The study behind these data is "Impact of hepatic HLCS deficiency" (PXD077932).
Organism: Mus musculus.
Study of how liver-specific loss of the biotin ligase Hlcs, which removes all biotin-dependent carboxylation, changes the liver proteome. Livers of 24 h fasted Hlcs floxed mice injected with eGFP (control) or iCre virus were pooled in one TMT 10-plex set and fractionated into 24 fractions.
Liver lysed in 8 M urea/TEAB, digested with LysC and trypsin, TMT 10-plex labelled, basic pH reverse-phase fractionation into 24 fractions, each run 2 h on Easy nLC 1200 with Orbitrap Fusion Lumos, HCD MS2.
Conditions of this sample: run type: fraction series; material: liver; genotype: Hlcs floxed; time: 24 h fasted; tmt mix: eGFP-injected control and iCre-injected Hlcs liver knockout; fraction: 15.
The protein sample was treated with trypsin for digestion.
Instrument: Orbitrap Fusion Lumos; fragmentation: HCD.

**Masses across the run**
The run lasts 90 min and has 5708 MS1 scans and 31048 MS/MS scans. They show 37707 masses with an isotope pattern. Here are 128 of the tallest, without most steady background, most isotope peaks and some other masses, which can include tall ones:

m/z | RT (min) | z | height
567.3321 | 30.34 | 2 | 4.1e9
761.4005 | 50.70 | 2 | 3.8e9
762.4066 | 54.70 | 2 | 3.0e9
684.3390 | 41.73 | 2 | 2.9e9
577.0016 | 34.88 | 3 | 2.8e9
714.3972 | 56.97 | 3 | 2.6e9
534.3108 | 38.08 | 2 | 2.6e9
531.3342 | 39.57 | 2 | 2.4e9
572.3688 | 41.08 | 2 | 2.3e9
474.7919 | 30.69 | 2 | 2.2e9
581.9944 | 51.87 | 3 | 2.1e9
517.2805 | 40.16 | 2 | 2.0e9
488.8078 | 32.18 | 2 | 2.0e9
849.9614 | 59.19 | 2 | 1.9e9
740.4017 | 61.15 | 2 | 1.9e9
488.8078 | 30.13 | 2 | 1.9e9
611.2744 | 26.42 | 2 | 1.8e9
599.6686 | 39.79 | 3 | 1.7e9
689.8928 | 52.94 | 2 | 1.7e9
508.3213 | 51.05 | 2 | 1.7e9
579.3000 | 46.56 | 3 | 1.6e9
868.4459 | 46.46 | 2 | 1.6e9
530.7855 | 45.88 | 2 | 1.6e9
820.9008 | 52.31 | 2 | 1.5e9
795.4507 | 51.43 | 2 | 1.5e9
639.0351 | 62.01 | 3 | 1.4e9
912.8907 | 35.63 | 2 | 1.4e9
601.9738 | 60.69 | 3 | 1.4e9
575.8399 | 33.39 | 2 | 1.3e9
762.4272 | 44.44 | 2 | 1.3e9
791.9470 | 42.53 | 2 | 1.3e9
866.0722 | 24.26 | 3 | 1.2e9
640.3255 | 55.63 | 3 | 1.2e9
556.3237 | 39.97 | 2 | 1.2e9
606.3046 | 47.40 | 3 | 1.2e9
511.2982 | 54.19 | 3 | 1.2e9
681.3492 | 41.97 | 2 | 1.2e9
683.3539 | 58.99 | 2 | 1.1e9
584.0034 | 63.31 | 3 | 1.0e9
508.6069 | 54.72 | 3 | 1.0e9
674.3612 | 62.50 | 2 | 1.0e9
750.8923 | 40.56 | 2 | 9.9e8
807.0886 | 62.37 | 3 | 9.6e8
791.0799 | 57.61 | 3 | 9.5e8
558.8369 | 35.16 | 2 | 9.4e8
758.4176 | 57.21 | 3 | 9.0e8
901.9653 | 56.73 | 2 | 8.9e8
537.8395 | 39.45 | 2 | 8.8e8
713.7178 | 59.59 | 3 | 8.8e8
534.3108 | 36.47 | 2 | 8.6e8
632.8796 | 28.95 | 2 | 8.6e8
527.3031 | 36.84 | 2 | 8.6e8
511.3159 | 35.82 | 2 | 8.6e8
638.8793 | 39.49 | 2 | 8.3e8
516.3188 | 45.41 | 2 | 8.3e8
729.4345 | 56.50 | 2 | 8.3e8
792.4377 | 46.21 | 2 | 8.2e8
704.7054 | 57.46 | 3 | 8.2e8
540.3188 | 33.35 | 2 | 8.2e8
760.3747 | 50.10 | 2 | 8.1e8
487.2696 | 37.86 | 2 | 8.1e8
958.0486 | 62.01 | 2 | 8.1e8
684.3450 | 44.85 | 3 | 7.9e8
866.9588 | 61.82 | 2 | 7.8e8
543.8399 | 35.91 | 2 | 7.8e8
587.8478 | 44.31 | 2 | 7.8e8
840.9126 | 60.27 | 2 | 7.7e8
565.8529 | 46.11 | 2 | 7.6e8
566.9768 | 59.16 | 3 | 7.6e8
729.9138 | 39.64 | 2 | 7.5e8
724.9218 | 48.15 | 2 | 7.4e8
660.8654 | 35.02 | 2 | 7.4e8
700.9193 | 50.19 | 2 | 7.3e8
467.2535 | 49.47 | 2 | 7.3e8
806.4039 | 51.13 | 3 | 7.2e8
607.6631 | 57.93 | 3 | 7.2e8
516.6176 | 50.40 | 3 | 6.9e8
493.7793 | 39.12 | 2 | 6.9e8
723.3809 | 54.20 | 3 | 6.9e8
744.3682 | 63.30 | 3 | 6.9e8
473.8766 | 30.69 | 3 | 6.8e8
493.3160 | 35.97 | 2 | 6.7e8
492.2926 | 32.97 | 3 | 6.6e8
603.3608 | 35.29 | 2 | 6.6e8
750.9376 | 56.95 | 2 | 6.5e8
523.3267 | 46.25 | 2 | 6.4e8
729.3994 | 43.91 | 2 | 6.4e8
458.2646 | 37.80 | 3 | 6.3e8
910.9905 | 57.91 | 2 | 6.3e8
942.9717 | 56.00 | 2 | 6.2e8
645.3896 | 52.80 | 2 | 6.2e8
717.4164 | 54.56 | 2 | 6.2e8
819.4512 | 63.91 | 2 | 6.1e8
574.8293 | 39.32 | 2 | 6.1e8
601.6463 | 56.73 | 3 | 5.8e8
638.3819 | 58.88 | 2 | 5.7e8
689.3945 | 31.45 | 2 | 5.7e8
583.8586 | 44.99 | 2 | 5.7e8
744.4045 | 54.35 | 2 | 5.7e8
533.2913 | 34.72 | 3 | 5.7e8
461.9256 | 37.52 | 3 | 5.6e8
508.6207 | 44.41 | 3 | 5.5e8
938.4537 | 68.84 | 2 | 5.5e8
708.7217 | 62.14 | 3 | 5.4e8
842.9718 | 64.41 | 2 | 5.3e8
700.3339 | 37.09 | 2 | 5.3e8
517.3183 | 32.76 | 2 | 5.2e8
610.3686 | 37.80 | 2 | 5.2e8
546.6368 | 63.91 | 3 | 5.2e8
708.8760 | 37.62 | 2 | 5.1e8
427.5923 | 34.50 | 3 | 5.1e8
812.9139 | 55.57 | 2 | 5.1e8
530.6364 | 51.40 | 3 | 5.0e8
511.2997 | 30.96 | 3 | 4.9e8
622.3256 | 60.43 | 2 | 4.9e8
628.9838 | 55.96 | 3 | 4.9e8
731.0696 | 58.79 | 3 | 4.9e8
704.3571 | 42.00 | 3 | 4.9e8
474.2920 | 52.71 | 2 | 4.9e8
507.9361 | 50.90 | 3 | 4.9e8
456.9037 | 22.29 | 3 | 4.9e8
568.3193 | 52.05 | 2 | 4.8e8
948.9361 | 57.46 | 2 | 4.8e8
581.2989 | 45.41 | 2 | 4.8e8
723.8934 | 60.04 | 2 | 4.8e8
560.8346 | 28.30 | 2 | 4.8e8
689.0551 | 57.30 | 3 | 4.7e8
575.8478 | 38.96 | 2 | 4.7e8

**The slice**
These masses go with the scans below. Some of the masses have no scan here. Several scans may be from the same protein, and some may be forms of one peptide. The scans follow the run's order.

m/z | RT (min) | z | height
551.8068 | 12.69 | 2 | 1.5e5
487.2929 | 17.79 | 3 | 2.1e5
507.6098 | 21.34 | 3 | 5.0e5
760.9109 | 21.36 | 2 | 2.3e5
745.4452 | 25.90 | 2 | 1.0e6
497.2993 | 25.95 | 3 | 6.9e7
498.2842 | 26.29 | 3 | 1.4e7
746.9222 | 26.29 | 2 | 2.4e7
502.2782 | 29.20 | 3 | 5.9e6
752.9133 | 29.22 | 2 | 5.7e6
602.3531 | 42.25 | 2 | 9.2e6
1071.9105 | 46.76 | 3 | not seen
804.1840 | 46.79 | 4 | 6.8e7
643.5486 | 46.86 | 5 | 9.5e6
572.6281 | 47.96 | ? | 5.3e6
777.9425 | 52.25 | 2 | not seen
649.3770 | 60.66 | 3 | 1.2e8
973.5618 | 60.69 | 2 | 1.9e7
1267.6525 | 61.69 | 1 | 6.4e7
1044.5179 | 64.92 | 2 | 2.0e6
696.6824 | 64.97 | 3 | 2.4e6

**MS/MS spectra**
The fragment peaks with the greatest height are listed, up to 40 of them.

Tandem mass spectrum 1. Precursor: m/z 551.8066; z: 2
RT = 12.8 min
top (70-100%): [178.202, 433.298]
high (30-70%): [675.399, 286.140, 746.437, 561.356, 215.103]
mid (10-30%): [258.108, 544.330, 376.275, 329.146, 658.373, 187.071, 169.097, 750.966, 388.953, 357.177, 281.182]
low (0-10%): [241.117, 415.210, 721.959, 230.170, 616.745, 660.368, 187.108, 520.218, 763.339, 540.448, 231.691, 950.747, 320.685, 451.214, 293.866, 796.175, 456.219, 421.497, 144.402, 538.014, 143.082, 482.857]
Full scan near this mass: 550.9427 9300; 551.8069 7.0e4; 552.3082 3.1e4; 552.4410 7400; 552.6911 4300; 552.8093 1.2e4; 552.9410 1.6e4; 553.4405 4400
Best match: VDAAANQGK(tmt), 0.99
Peak annotations:
433.298,y(2)
675.399,y(4)
286.140,b(3)
746.437,y(5)
561.356,y(3)
215.103,b(2)
258.108,internal DAA
544.330,y(3)-NH3
376.275,y(1)
329.146,internal DAAA
658.373,y(4)-NH3
187.071,internal DA
357.177,b(4)
230.170,intact tag
187.108,a(2)
143.082,internal AA

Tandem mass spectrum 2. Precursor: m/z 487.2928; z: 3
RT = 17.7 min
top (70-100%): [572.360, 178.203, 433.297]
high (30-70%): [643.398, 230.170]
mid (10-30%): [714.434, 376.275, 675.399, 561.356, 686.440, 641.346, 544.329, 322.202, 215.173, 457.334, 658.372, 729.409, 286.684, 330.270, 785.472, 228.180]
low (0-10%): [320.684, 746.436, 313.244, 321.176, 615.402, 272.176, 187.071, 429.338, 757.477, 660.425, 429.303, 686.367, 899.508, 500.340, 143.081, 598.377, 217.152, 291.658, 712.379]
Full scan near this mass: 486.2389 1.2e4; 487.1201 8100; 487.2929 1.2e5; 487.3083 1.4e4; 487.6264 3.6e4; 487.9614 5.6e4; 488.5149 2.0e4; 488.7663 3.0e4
Compared with scan 1, the neutral mass is about 357.26 Da heavier. Shared peaks include that scan's y(1), y(2), y(3), y(4) and y(5). Moved by the same mass: that scan's b(2) to 572.360 (b(3) here), b(3) to 643.398 (b(4) here), b(4) to 714.434 (b(5) here).
Best match: K(tmt)VDAAANQGK(tmt), 0.85; else (tmt)-KVDAAANQGK(tmt), 0.10
The doubt is over which residue is modified.
Peak annotations, taking the likeliest candidate:
572.360,b(3)
433.297,y(2)
643.398,b(4)
230.170,intact tag
714.434,b(5)
376.275,y(1)
675.399,y(4)
561.356,y(3)
686.440,a(5)
544.329,y(3)-NH3
322.202,b(4)^2
457.334,b(2)
658.372,y(4)-NH3
729.409,y(5)-NH3
286.684,b(3)^2
330.270,a(1)
785.472,b(6)
746.436,y(5)
615.402,a(4)
187.071,internal DA
429.338,a(2)
757.477,a(6)
899.508,b(7)
143.081,internal AA
217.152,y(2)^2

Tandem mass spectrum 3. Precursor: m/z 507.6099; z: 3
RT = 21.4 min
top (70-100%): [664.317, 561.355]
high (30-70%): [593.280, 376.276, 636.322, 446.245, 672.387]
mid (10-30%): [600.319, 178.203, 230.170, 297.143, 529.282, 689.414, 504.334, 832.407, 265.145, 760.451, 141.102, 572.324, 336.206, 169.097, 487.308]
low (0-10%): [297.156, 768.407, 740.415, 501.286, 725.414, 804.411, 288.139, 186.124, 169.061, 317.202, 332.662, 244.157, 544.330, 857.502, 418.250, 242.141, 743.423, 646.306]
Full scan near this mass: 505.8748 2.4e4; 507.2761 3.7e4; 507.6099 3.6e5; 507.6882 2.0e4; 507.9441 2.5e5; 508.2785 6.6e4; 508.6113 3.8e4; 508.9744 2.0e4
Best match: (tmt)-SEM(ox)APAQGQK(tmt), 0.99
Peak annotations:
664.317,b(4)
561.355,y(3)
593.280,b(3)
376.276,y(1)
636.322,a(4)
446.245,b(2)
672.387,y(4)-NH3
600.319,b(4)-CH4SO
230.170,intact tag
529.282,b(3)-CH4SO
689.414,y(4)
504.334,y(2)
832.407,b(6)
760.451,y(5)
141.102,internal AP-CO
169.097,internal AP
487.308,y(2)-NH3
297.156,internal PAQ
768.407,b(6)-CH4SO
804.411,a(6)
317.202,b(1)
244.157,y(2)-NH3^2
544.330,y(3)-NH3
857.502,y(6)
418.250,a(2)
743.423,y(5)-NH3
646.306,b(4)-H2O

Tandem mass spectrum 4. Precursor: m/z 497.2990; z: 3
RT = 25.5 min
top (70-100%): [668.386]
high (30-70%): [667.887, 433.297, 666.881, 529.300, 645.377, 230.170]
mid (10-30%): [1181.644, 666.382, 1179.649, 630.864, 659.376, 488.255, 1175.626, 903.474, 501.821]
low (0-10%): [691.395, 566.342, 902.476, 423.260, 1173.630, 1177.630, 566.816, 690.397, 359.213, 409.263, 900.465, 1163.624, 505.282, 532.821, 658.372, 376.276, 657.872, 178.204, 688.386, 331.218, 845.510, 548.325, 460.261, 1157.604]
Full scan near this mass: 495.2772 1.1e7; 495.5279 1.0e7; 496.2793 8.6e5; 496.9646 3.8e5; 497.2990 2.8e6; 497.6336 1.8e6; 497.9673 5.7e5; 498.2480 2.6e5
Best match: (tmt)-EEK(tmt)PN(deam)GK(tmt), 0.99
Peak annotations:
433.297,y(2)
529.300,b(5)^2
645.377,y(4)
230.170,intact tag
488.255,b(2)
501.821,y(5)^2
566.342,y(6)^2
423.260,b(3)^2
359.213,b(1)
376.276,y(1)
331.218,a(1)
845.510,b(3)
548.325,y(3)
460.261,a(2)

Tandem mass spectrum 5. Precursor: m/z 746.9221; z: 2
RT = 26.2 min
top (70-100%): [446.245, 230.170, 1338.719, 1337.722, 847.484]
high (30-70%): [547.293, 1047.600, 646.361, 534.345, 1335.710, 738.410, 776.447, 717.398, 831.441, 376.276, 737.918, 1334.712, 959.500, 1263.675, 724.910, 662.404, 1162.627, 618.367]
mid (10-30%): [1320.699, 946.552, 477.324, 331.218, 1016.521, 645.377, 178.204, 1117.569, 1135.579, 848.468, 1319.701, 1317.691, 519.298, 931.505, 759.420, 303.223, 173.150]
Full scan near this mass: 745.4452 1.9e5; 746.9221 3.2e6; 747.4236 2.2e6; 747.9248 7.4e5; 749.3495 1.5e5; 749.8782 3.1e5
Best match: (tmt)-TDTVANQGTK(tmt), 0.99
Peak annotations:
446.245,b(2)
230.170,intact tag
847.484,y(6)
547.293,b(3)
1047.600,y(8)
646.361,b(4)
534.345,y(3)
738.410,prec-NH3^2
776.447,y(5)
717.398,b(5)
831.441,b(6)
376.276,y(1)
737.918,prec-H2O^2
959.500,b(7)
662.404,y(4)
1162.627,y(9)
618.367,a(4)
946.552,y(7)
477.324,y(2)
331.218,b(1)
1016.521,b(8)
645.377,y(4)-NH3
1117.569,b(9)
519.298,a(3)
931.505,a(7)
759.420,y(5)-NH3
303.223,a(1)

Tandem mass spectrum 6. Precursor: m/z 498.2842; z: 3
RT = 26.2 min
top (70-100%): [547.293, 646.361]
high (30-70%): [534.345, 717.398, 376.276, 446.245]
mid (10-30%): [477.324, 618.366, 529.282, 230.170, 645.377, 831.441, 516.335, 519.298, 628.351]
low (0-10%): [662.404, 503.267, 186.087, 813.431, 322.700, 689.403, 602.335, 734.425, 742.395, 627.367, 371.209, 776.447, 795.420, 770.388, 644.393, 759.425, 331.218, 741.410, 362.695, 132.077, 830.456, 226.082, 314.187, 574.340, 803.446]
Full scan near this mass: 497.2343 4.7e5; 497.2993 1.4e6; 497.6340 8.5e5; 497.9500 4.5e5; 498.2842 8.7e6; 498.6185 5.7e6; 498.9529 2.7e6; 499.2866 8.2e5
Same neutral mass as scan 5, at another charge and at about the same time. The peaks in common include scan 5's b(4), b(5), b(6), y(1), y(2), y(3), y(4) and y(5).
Best match: (tmt)-TDTVANQGTK(tmt), 0.99
Peak annotations:
547.293,b(3)
646.361,b(4)
534.345,y(3)
717.398,b(5)
376.276,y(1)
446.245,b(2)
477.324,y(2)
618.366,a(4)
529.282,b(3)-H2O
230.170,intact tag
645.377,y(4)-NH3
831.441,b(6)
516.335,y(3)-H2O
519.298,a(3)
628.351,b(4)-H2O
662.404,y(4)
186.087,internal AN
813.431,b(6)-H2O
322.700,y(4)-H2O^2
689.403,a(5)
776.447,y(5)
644.393,y(4)-H2O
759.425,y(5)-NH3
331.218,b(1)
830.456,y(6)-NH3
803.446,a(6)

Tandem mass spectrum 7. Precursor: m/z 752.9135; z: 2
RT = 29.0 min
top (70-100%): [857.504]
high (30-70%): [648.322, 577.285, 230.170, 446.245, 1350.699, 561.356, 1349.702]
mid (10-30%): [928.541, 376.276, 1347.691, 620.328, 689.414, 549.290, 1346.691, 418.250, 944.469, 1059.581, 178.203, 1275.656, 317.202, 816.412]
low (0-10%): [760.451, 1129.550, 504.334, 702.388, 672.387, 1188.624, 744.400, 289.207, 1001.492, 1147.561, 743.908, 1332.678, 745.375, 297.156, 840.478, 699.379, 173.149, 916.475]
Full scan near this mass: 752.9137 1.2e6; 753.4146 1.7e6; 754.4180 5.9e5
Compared with scan 3, the neutral mass is about 16.00 Da lighter. Shared peaks include that scan's b(1), b(2), y(1), y(2), y(3), y(4), y(5) and y(6). Moved by the same mass: that scan's b(3) to 577.285, b(4) to 648.322, b(6) to 816.412.
Best match: (tmt)-SEMAPAQGQK(tmt), 0.99
Peak annotations:
857.504,y(6)
648.322,b(4)
577.285,b(3)
230.170,intact tag
446.245,b(2)
561.356,y(3)
928.541,y(7)
376.276,y(1)
620.328,a(4)
689.414,y(4)
549.290,a(3)
418.250,a(2)
944.469,b(7)
1059.581,y(8)
317.202,b(1)
816.412,b(6)
760.451,y(5)
1129.550,b(9)
504.334,y(2)
672.387,y(4)-NH3
1188.624,y(9)
744.400,prec-NH3^2
289.207,a(1)
1001.492,b(8)
743.908,prec-H2O^2
745.375,b(5)
297.156,internal PAQ
840.478,y(6)-NH3
916.475,a(7)

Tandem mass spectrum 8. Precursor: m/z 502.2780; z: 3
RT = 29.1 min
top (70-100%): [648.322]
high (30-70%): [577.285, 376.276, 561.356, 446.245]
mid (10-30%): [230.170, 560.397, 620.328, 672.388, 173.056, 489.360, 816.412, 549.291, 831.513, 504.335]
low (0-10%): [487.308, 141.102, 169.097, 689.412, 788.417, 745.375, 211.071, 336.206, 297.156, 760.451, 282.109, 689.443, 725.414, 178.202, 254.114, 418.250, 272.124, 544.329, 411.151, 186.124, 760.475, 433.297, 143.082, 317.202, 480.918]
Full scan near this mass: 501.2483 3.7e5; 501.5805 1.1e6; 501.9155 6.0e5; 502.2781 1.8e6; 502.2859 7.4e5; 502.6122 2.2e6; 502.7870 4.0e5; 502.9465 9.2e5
Same neutral mass as scan 7, in a different charge state and at about the same time. Shared peaks include that scan's b(4), b(5), b(6), y(1), y(2), y(3), y(4) and y(5).
Best match: (tmt)-SEMAPAQGQK(tmt), 0.99
Peak annotations:
648.322,b(4)
577.285,b(3)
376.276,y(1)
561.356,y(3)
446.245,b(2)
230.170,intact tag
620.328,a(4)
672.388,y(4)-NH3
816.412,b(6)
549.291,a(3)
504.335,y(2)
487.308,y(2)-NH3
141.102,internal AP-CO
169.097,internal AP
689.412,y(4)
788.417,a(6)
745.375,b(5)
297.156,internal PAQ
760.451,y(5)
418.250,a(2)
544.329,y(3)-NH3
317.202,b(1)

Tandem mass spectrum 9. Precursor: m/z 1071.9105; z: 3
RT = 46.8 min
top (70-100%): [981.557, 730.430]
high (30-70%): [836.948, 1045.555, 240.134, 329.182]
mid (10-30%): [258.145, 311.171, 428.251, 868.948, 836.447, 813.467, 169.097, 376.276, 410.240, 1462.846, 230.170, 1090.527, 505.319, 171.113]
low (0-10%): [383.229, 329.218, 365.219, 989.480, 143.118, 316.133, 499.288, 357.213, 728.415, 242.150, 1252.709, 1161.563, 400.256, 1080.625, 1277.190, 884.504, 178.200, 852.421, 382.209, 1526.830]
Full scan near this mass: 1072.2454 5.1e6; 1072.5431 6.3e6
Best match: VSAVAVAPTSVHSSVGHTPIATVPAM(ox)PQEK(tmt), 0.85
Peak annotations:
981.557,y(7)-CH4SO
730.430,y(4)
1045.555,y(7)
240.134,b(3)-H2O
329.182,internal SAVA
258.145,b(3)
428.251,b(5)
813.467,y(5)-CH4SO
169.097,b(2)-H2O
376.276,y(1)
410.240,b(5)-H2O
1462.846,y(12)-CH4SO
230.170,intact tag
505.319,y(2)
383.229,internal TPIA
329.218,a(4)
316.133,internal PAM(ox)
357.213,b(4)
242.150,internal AVA
1252.709,y(10)-CH4SO
400.256,a(5)
1080.625,y(8)-CH4SO
884.504,y(6)-CH4SO

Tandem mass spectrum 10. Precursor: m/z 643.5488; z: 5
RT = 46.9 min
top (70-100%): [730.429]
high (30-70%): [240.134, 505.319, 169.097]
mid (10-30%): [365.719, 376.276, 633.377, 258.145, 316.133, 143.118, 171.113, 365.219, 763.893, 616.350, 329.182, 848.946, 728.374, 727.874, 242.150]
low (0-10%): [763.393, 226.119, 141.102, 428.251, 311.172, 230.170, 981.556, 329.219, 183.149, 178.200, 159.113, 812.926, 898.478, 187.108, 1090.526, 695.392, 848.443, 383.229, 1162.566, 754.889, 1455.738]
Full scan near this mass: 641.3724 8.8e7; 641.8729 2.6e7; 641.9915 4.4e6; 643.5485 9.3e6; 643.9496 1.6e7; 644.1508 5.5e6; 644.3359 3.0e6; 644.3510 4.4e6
Best match: VSAVAVAPTSVHSSVGHTPIATVPAM(ox)PQEK(tmt), 0.40
Peak annotations:
730.429,y(4)
240.134,b(3)-H2O
505.319,y(2)
169.097,b(2)-H2O
365.719,y(4)^2
376.276,y(1)
633.377,y(3)
258.145,b(3)
316.133,internal PAM(ox)
143.118,internal AV-CO
171.113,internal AV
616.350,y(3)-NH3
329.182,internal SAVA
242.150,internal AVA
226.119,internal PQ
428.251,b(5)
230.170,intact tag
981.556,y(7)-CH4SO
159.113,a(2)
187.108,b(2)
383.229,internal TPIA

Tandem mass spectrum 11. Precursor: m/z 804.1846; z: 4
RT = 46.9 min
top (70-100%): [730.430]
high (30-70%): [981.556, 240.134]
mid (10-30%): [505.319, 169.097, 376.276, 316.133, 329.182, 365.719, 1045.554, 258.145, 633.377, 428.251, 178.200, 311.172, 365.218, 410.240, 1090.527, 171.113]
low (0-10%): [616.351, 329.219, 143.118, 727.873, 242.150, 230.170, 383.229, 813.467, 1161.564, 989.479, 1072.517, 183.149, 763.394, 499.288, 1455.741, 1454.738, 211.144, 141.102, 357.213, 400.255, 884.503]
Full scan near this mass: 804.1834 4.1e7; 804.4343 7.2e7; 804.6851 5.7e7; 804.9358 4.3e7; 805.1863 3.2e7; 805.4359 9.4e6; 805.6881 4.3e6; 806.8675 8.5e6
The same neutral mass as scan 9, in a different charge state and at about the same time. The peaks in common include scan 9's b(3), b(4), b(5), y(1), y(2), y(4) and y(7).
Best match: VSAVAVAPTSVHSSVGHTPIATVPAM(ox)PQEK(tmt), 0.80; else VSAVAVAPTSVHSSVGHTPIATVP(ox)AMPQEK(tmt), 0.05
The doubt is over which residue is modified.
Peak annotations, taking the likeliest candidate:
730.430,y(4)
981.556,y(7)-CH4SO
240.134,b(3)-H2O
505.319,y(2)
169.097,b(2)-H2O
376.276,y(1)
316.133,internal PAM(ox)
329.182,internal SAVA
365.719,y(4)^2
1045.554,y(7)
258.145,b(3)
633.377,y(3)
428.251,b(5)
410.240,b(5)-H2O
171.113,internal AV
616.351,y(3)-NH3
329.219,a(4)
143.118,internal AV-CO
242.150,internal AVA
230.170,intact tag
383.229,internal TPIA
813.467,y(5)-CH4SO
183.149,internal PI-CO
211.144,internal PI
357.213,b(4)
400.255,a(5)
884.503,y(6)-CH4SO

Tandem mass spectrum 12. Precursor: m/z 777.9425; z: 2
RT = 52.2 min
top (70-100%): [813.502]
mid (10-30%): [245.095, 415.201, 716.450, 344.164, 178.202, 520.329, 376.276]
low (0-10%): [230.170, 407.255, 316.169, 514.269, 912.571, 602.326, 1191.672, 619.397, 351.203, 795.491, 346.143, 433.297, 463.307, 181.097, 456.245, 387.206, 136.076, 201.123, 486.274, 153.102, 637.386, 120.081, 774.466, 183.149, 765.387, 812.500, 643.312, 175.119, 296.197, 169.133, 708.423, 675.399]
Best match: EVPM(ox)VAVPPVGSK(tmt), 0.95
Peak annotations:
813.502,y(6)
245.095,internal PM(ox)
415.201,internal PM(ox)VA
716.450,y(5)
344.164,internal VPM(ox)
520.329,y(3)
376.276,y(1)
230.170,intact tag
407.255,y(6)^2
514.269,internal PM(ox)VAV
912.571,y(7)
619.397,y(4)
351.203,internal PPVG
795.491,y(6)-H2O
463.307,y(2)
201.123,a(2)
643.312,b(6)

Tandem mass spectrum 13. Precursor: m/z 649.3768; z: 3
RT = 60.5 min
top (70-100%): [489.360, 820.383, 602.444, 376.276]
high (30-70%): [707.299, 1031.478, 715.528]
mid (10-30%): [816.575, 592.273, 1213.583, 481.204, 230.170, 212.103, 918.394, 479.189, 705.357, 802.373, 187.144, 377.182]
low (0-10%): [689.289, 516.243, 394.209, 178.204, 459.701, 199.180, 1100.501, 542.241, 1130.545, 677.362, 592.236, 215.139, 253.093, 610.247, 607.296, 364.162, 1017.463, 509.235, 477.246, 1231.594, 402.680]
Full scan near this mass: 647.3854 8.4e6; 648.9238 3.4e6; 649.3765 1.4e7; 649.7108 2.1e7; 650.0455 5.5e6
Best match: IPEHDLDPNVTIILK(tmt), 0.99
Peak annotations:
489.360,y(2)
820.383,b(7)
602.444,y(3)
376.276,y(1)
707.299,internal PEHDLD
1031.478,b(9)
715.528,y(4)
816.575,y(5)
592.273,b(5)
1213.583,b(11)-H2O
481.204,internal HDLD
230.170,intact tag
212.103,internal PN
479.189,internal PEHD
705.357,b(6)
802.373,b(7)-H2O
187.144,internal TI-CO
516.243,b(9)^2
1130.545,b(10)
677.362,a(6)
215.139,internal TI
253.093,internal HD
607.296,b(11)-H2O^2
364.162,internal PEH
477.246,b(4)
1231.594,b(11)

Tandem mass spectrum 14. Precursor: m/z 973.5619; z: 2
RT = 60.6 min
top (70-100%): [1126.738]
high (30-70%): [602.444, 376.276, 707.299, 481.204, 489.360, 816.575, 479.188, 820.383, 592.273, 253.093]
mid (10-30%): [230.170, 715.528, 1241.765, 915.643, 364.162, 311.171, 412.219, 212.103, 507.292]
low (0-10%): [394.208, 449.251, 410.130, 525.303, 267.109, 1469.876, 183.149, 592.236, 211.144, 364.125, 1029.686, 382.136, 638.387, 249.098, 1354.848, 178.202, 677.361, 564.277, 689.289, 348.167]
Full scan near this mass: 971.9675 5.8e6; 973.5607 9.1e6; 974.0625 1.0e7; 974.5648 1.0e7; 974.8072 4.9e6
Same neutral mass as scan 13, in a different charge state and at about the same time. Recurring here: that scan's b(5), b(7), y(1), y(2), y(3), y(4) and y(5).
Best match: IPEHDLDPNVTIILK(tmt), 0.99
Peak annotations:
1126.738,y(8)
602.444,y(3)
376.276,y(1)
707.299,internal PEHDLD
481.204,internal HDLD
489.360,y(2)
816.575,y(5)
479.188,internal PEHD
820.383,b(7)
592.273,b(5)
253.093,internal HD
230.170,intact tag
715.528,y(4)
1241.765,y(9)
915.643,y(6)
364.162,internal PEH
311.171,internal PNV
412.219,internal PNVT
212.103,internal PN
525.303,internal PNVTI
267.109,internal EH
1469.876,y(11)
183.149,a(2)
211.144,b(2)
364.125,internal EHD-H2O
1029.686,y(7)
382.136,internal EHD
638.387,internal PNVTII
249.098,internal EH-H2O
1354.848,y(10)
564.277,a(5)

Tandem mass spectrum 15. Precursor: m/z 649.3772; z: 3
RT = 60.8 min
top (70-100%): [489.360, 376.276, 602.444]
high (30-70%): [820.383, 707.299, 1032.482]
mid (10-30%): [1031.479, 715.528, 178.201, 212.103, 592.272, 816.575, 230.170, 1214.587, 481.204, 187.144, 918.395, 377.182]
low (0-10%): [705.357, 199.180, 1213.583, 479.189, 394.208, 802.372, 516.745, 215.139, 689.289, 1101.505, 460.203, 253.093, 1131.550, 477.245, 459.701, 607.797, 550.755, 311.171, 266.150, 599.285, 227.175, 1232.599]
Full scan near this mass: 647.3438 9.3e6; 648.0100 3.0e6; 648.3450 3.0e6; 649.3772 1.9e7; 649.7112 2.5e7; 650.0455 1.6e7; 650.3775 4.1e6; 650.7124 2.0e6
The same neutral mass as scan 14, in a different charge state and at about the same time. The peaks in common include scan 14's b(5), b(7), y(1), y(2), y(3), y(4) and y(5).
Best match: IPEHDLDPNVTIILK(tmt), 0.99
Peak annotations:
489.360,y(2)
376.276,y(1)
602.444,y(3)
820.383,b(7)
707.299,internal PEHDLD
1032.482,b(9) M+1
1031.479,b(9)
715.528,y(4)
212.103,internal PN
592.272,b(5)
816.575,y(5)
230.170,intact tag
481.204,internal HDLD
187.144,internal TI-CO
705.357,b(6)
199.180,internal II-CO
1213.583,b(11)-H2O
479.189,internal PEHD
802.372,b(7)-H2O
215.139,internal TI
253.093,internal HD
477.245,b(4)
311.171,internal PNV
227.175,internal II

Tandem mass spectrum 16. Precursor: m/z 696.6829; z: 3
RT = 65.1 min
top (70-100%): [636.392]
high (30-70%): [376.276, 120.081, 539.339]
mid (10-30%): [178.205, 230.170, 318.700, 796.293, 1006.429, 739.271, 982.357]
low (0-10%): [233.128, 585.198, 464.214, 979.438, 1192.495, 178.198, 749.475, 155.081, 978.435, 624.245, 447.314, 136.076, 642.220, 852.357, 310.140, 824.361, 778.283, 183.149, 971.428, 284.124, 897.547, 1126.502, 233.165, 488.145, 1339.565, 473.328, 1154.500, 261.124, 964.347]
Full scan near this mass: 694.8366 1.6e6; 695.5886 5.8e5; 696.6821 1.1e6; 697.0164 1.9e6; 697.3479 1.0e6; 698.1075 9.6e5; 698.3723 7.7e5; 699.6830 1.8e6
Best match: GEPGPPDC(cam)DGPLFLPYK(tmt), 0.90
Peak annotations:
636.392,y(3)
376.276,y(1)
120.081,Imm-F
539.339,y(2)
230.170,intact tag
318.700,y(3)^2
982.357,b(10)
233.128,internal PY-CO
585.198,internal PPDC(cam)D
464.214,internal PGPPD
1192.495,b(12)
749.475,y(4)
155.081,internal PG
624.245,internal PGPPDC(cam)
136.076,Imm-Y
642.220,internal PPDC(cam)DG
310.140,internal PPD
284.124,b(3)
488.145,internal PDC(cam)D
1339.565,b(13)
261.124,internal PY
964.347,b(10)-H2O

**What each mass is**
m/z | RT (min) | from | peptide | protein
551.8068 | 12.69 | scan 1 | VDAAANQGK(tmt) | Rrbp1
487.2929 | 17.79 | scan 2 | K(tmt)VDAAANQGK(tmt) (site uncertain) | Rrbp1
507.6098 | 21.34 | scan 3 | (tmt)-SEM(ox)APAQGQK(tmt) | Rrbp1
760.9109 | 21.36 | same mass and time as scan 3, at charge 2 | (tmt)-SEM(ox)APAQGQK(tmt) | Rrbp1
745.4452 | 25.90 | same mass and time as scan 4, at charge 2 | (tmt)-EEK(tmt)PN(deam)GK(tmt) | Rrbp1
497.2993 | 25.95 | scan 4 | (tmt)-EEK(tmt)PN(deam)GK(tmt) | Rrbp1
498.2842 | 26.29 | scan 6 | (tmt)-TDTVANQGTK(tmt) | Rrbp1
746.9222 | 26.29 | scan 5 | (tmt)-TDTVANQGTK(tmt) | Rrbp1
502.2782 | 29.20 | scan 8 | (tmt)-SEMAPAQGQK(tmt) | Rrbp1
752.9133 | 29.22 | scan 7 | (tmt)-SEMAPAQGQK(tmt) | Rrbp1
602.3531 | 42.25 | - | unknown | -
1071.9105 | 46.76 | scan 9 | VSAVAVAPTSVHSSVGHTPIATVPAM(ox)PQEK(tmt) | Rrbp1
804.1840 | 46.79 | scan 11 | VSAVAVAPTSVHSSVGHTPIATVPAM(ox)PQEK(tmt) (site uncertain) | Rrbp1
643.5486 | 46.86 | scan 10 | VSAVAVAPTSVHSSVGHTPIATVPAM(ox)PQEK(tmt) (only a guess) | Rrbp1, if the peptide is right
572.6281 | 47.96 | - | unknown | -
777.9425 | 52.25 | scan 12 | EVPM(ox)VAVPPVGSK(tmt) | Rrbp1
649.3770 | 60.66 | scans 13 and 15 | IPEHDLDPNVTIILK(tmt) | Rrbp1
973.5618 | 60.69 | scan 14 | IPEHDLDPNVTIILK(tmt) | Rrbp1
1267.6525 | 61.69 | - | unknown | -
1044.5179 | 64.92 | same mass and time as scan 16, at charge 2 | GEPGPPDC(cam)DGPLFLPYK(tmt) | Rrbp1
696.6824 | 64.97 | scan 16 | GEPGPPDC(cam)DGPLFLPYK(tmt) | Rrbp1

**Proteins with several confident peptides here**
- Scans 1, 2, 3, 4, 5, 6, 7, 8, 9, 11, 12, 13, 14, 15 and 16: 9 peptides of Ribosome-binding protein 1 (Rrbp1, Q99PL5). These scans cover residues 76-97, 102-131, 176-188, 743-752, 792-801, 803-812 and 838-854 of its 1605 residues. Scan 10 may belong here too.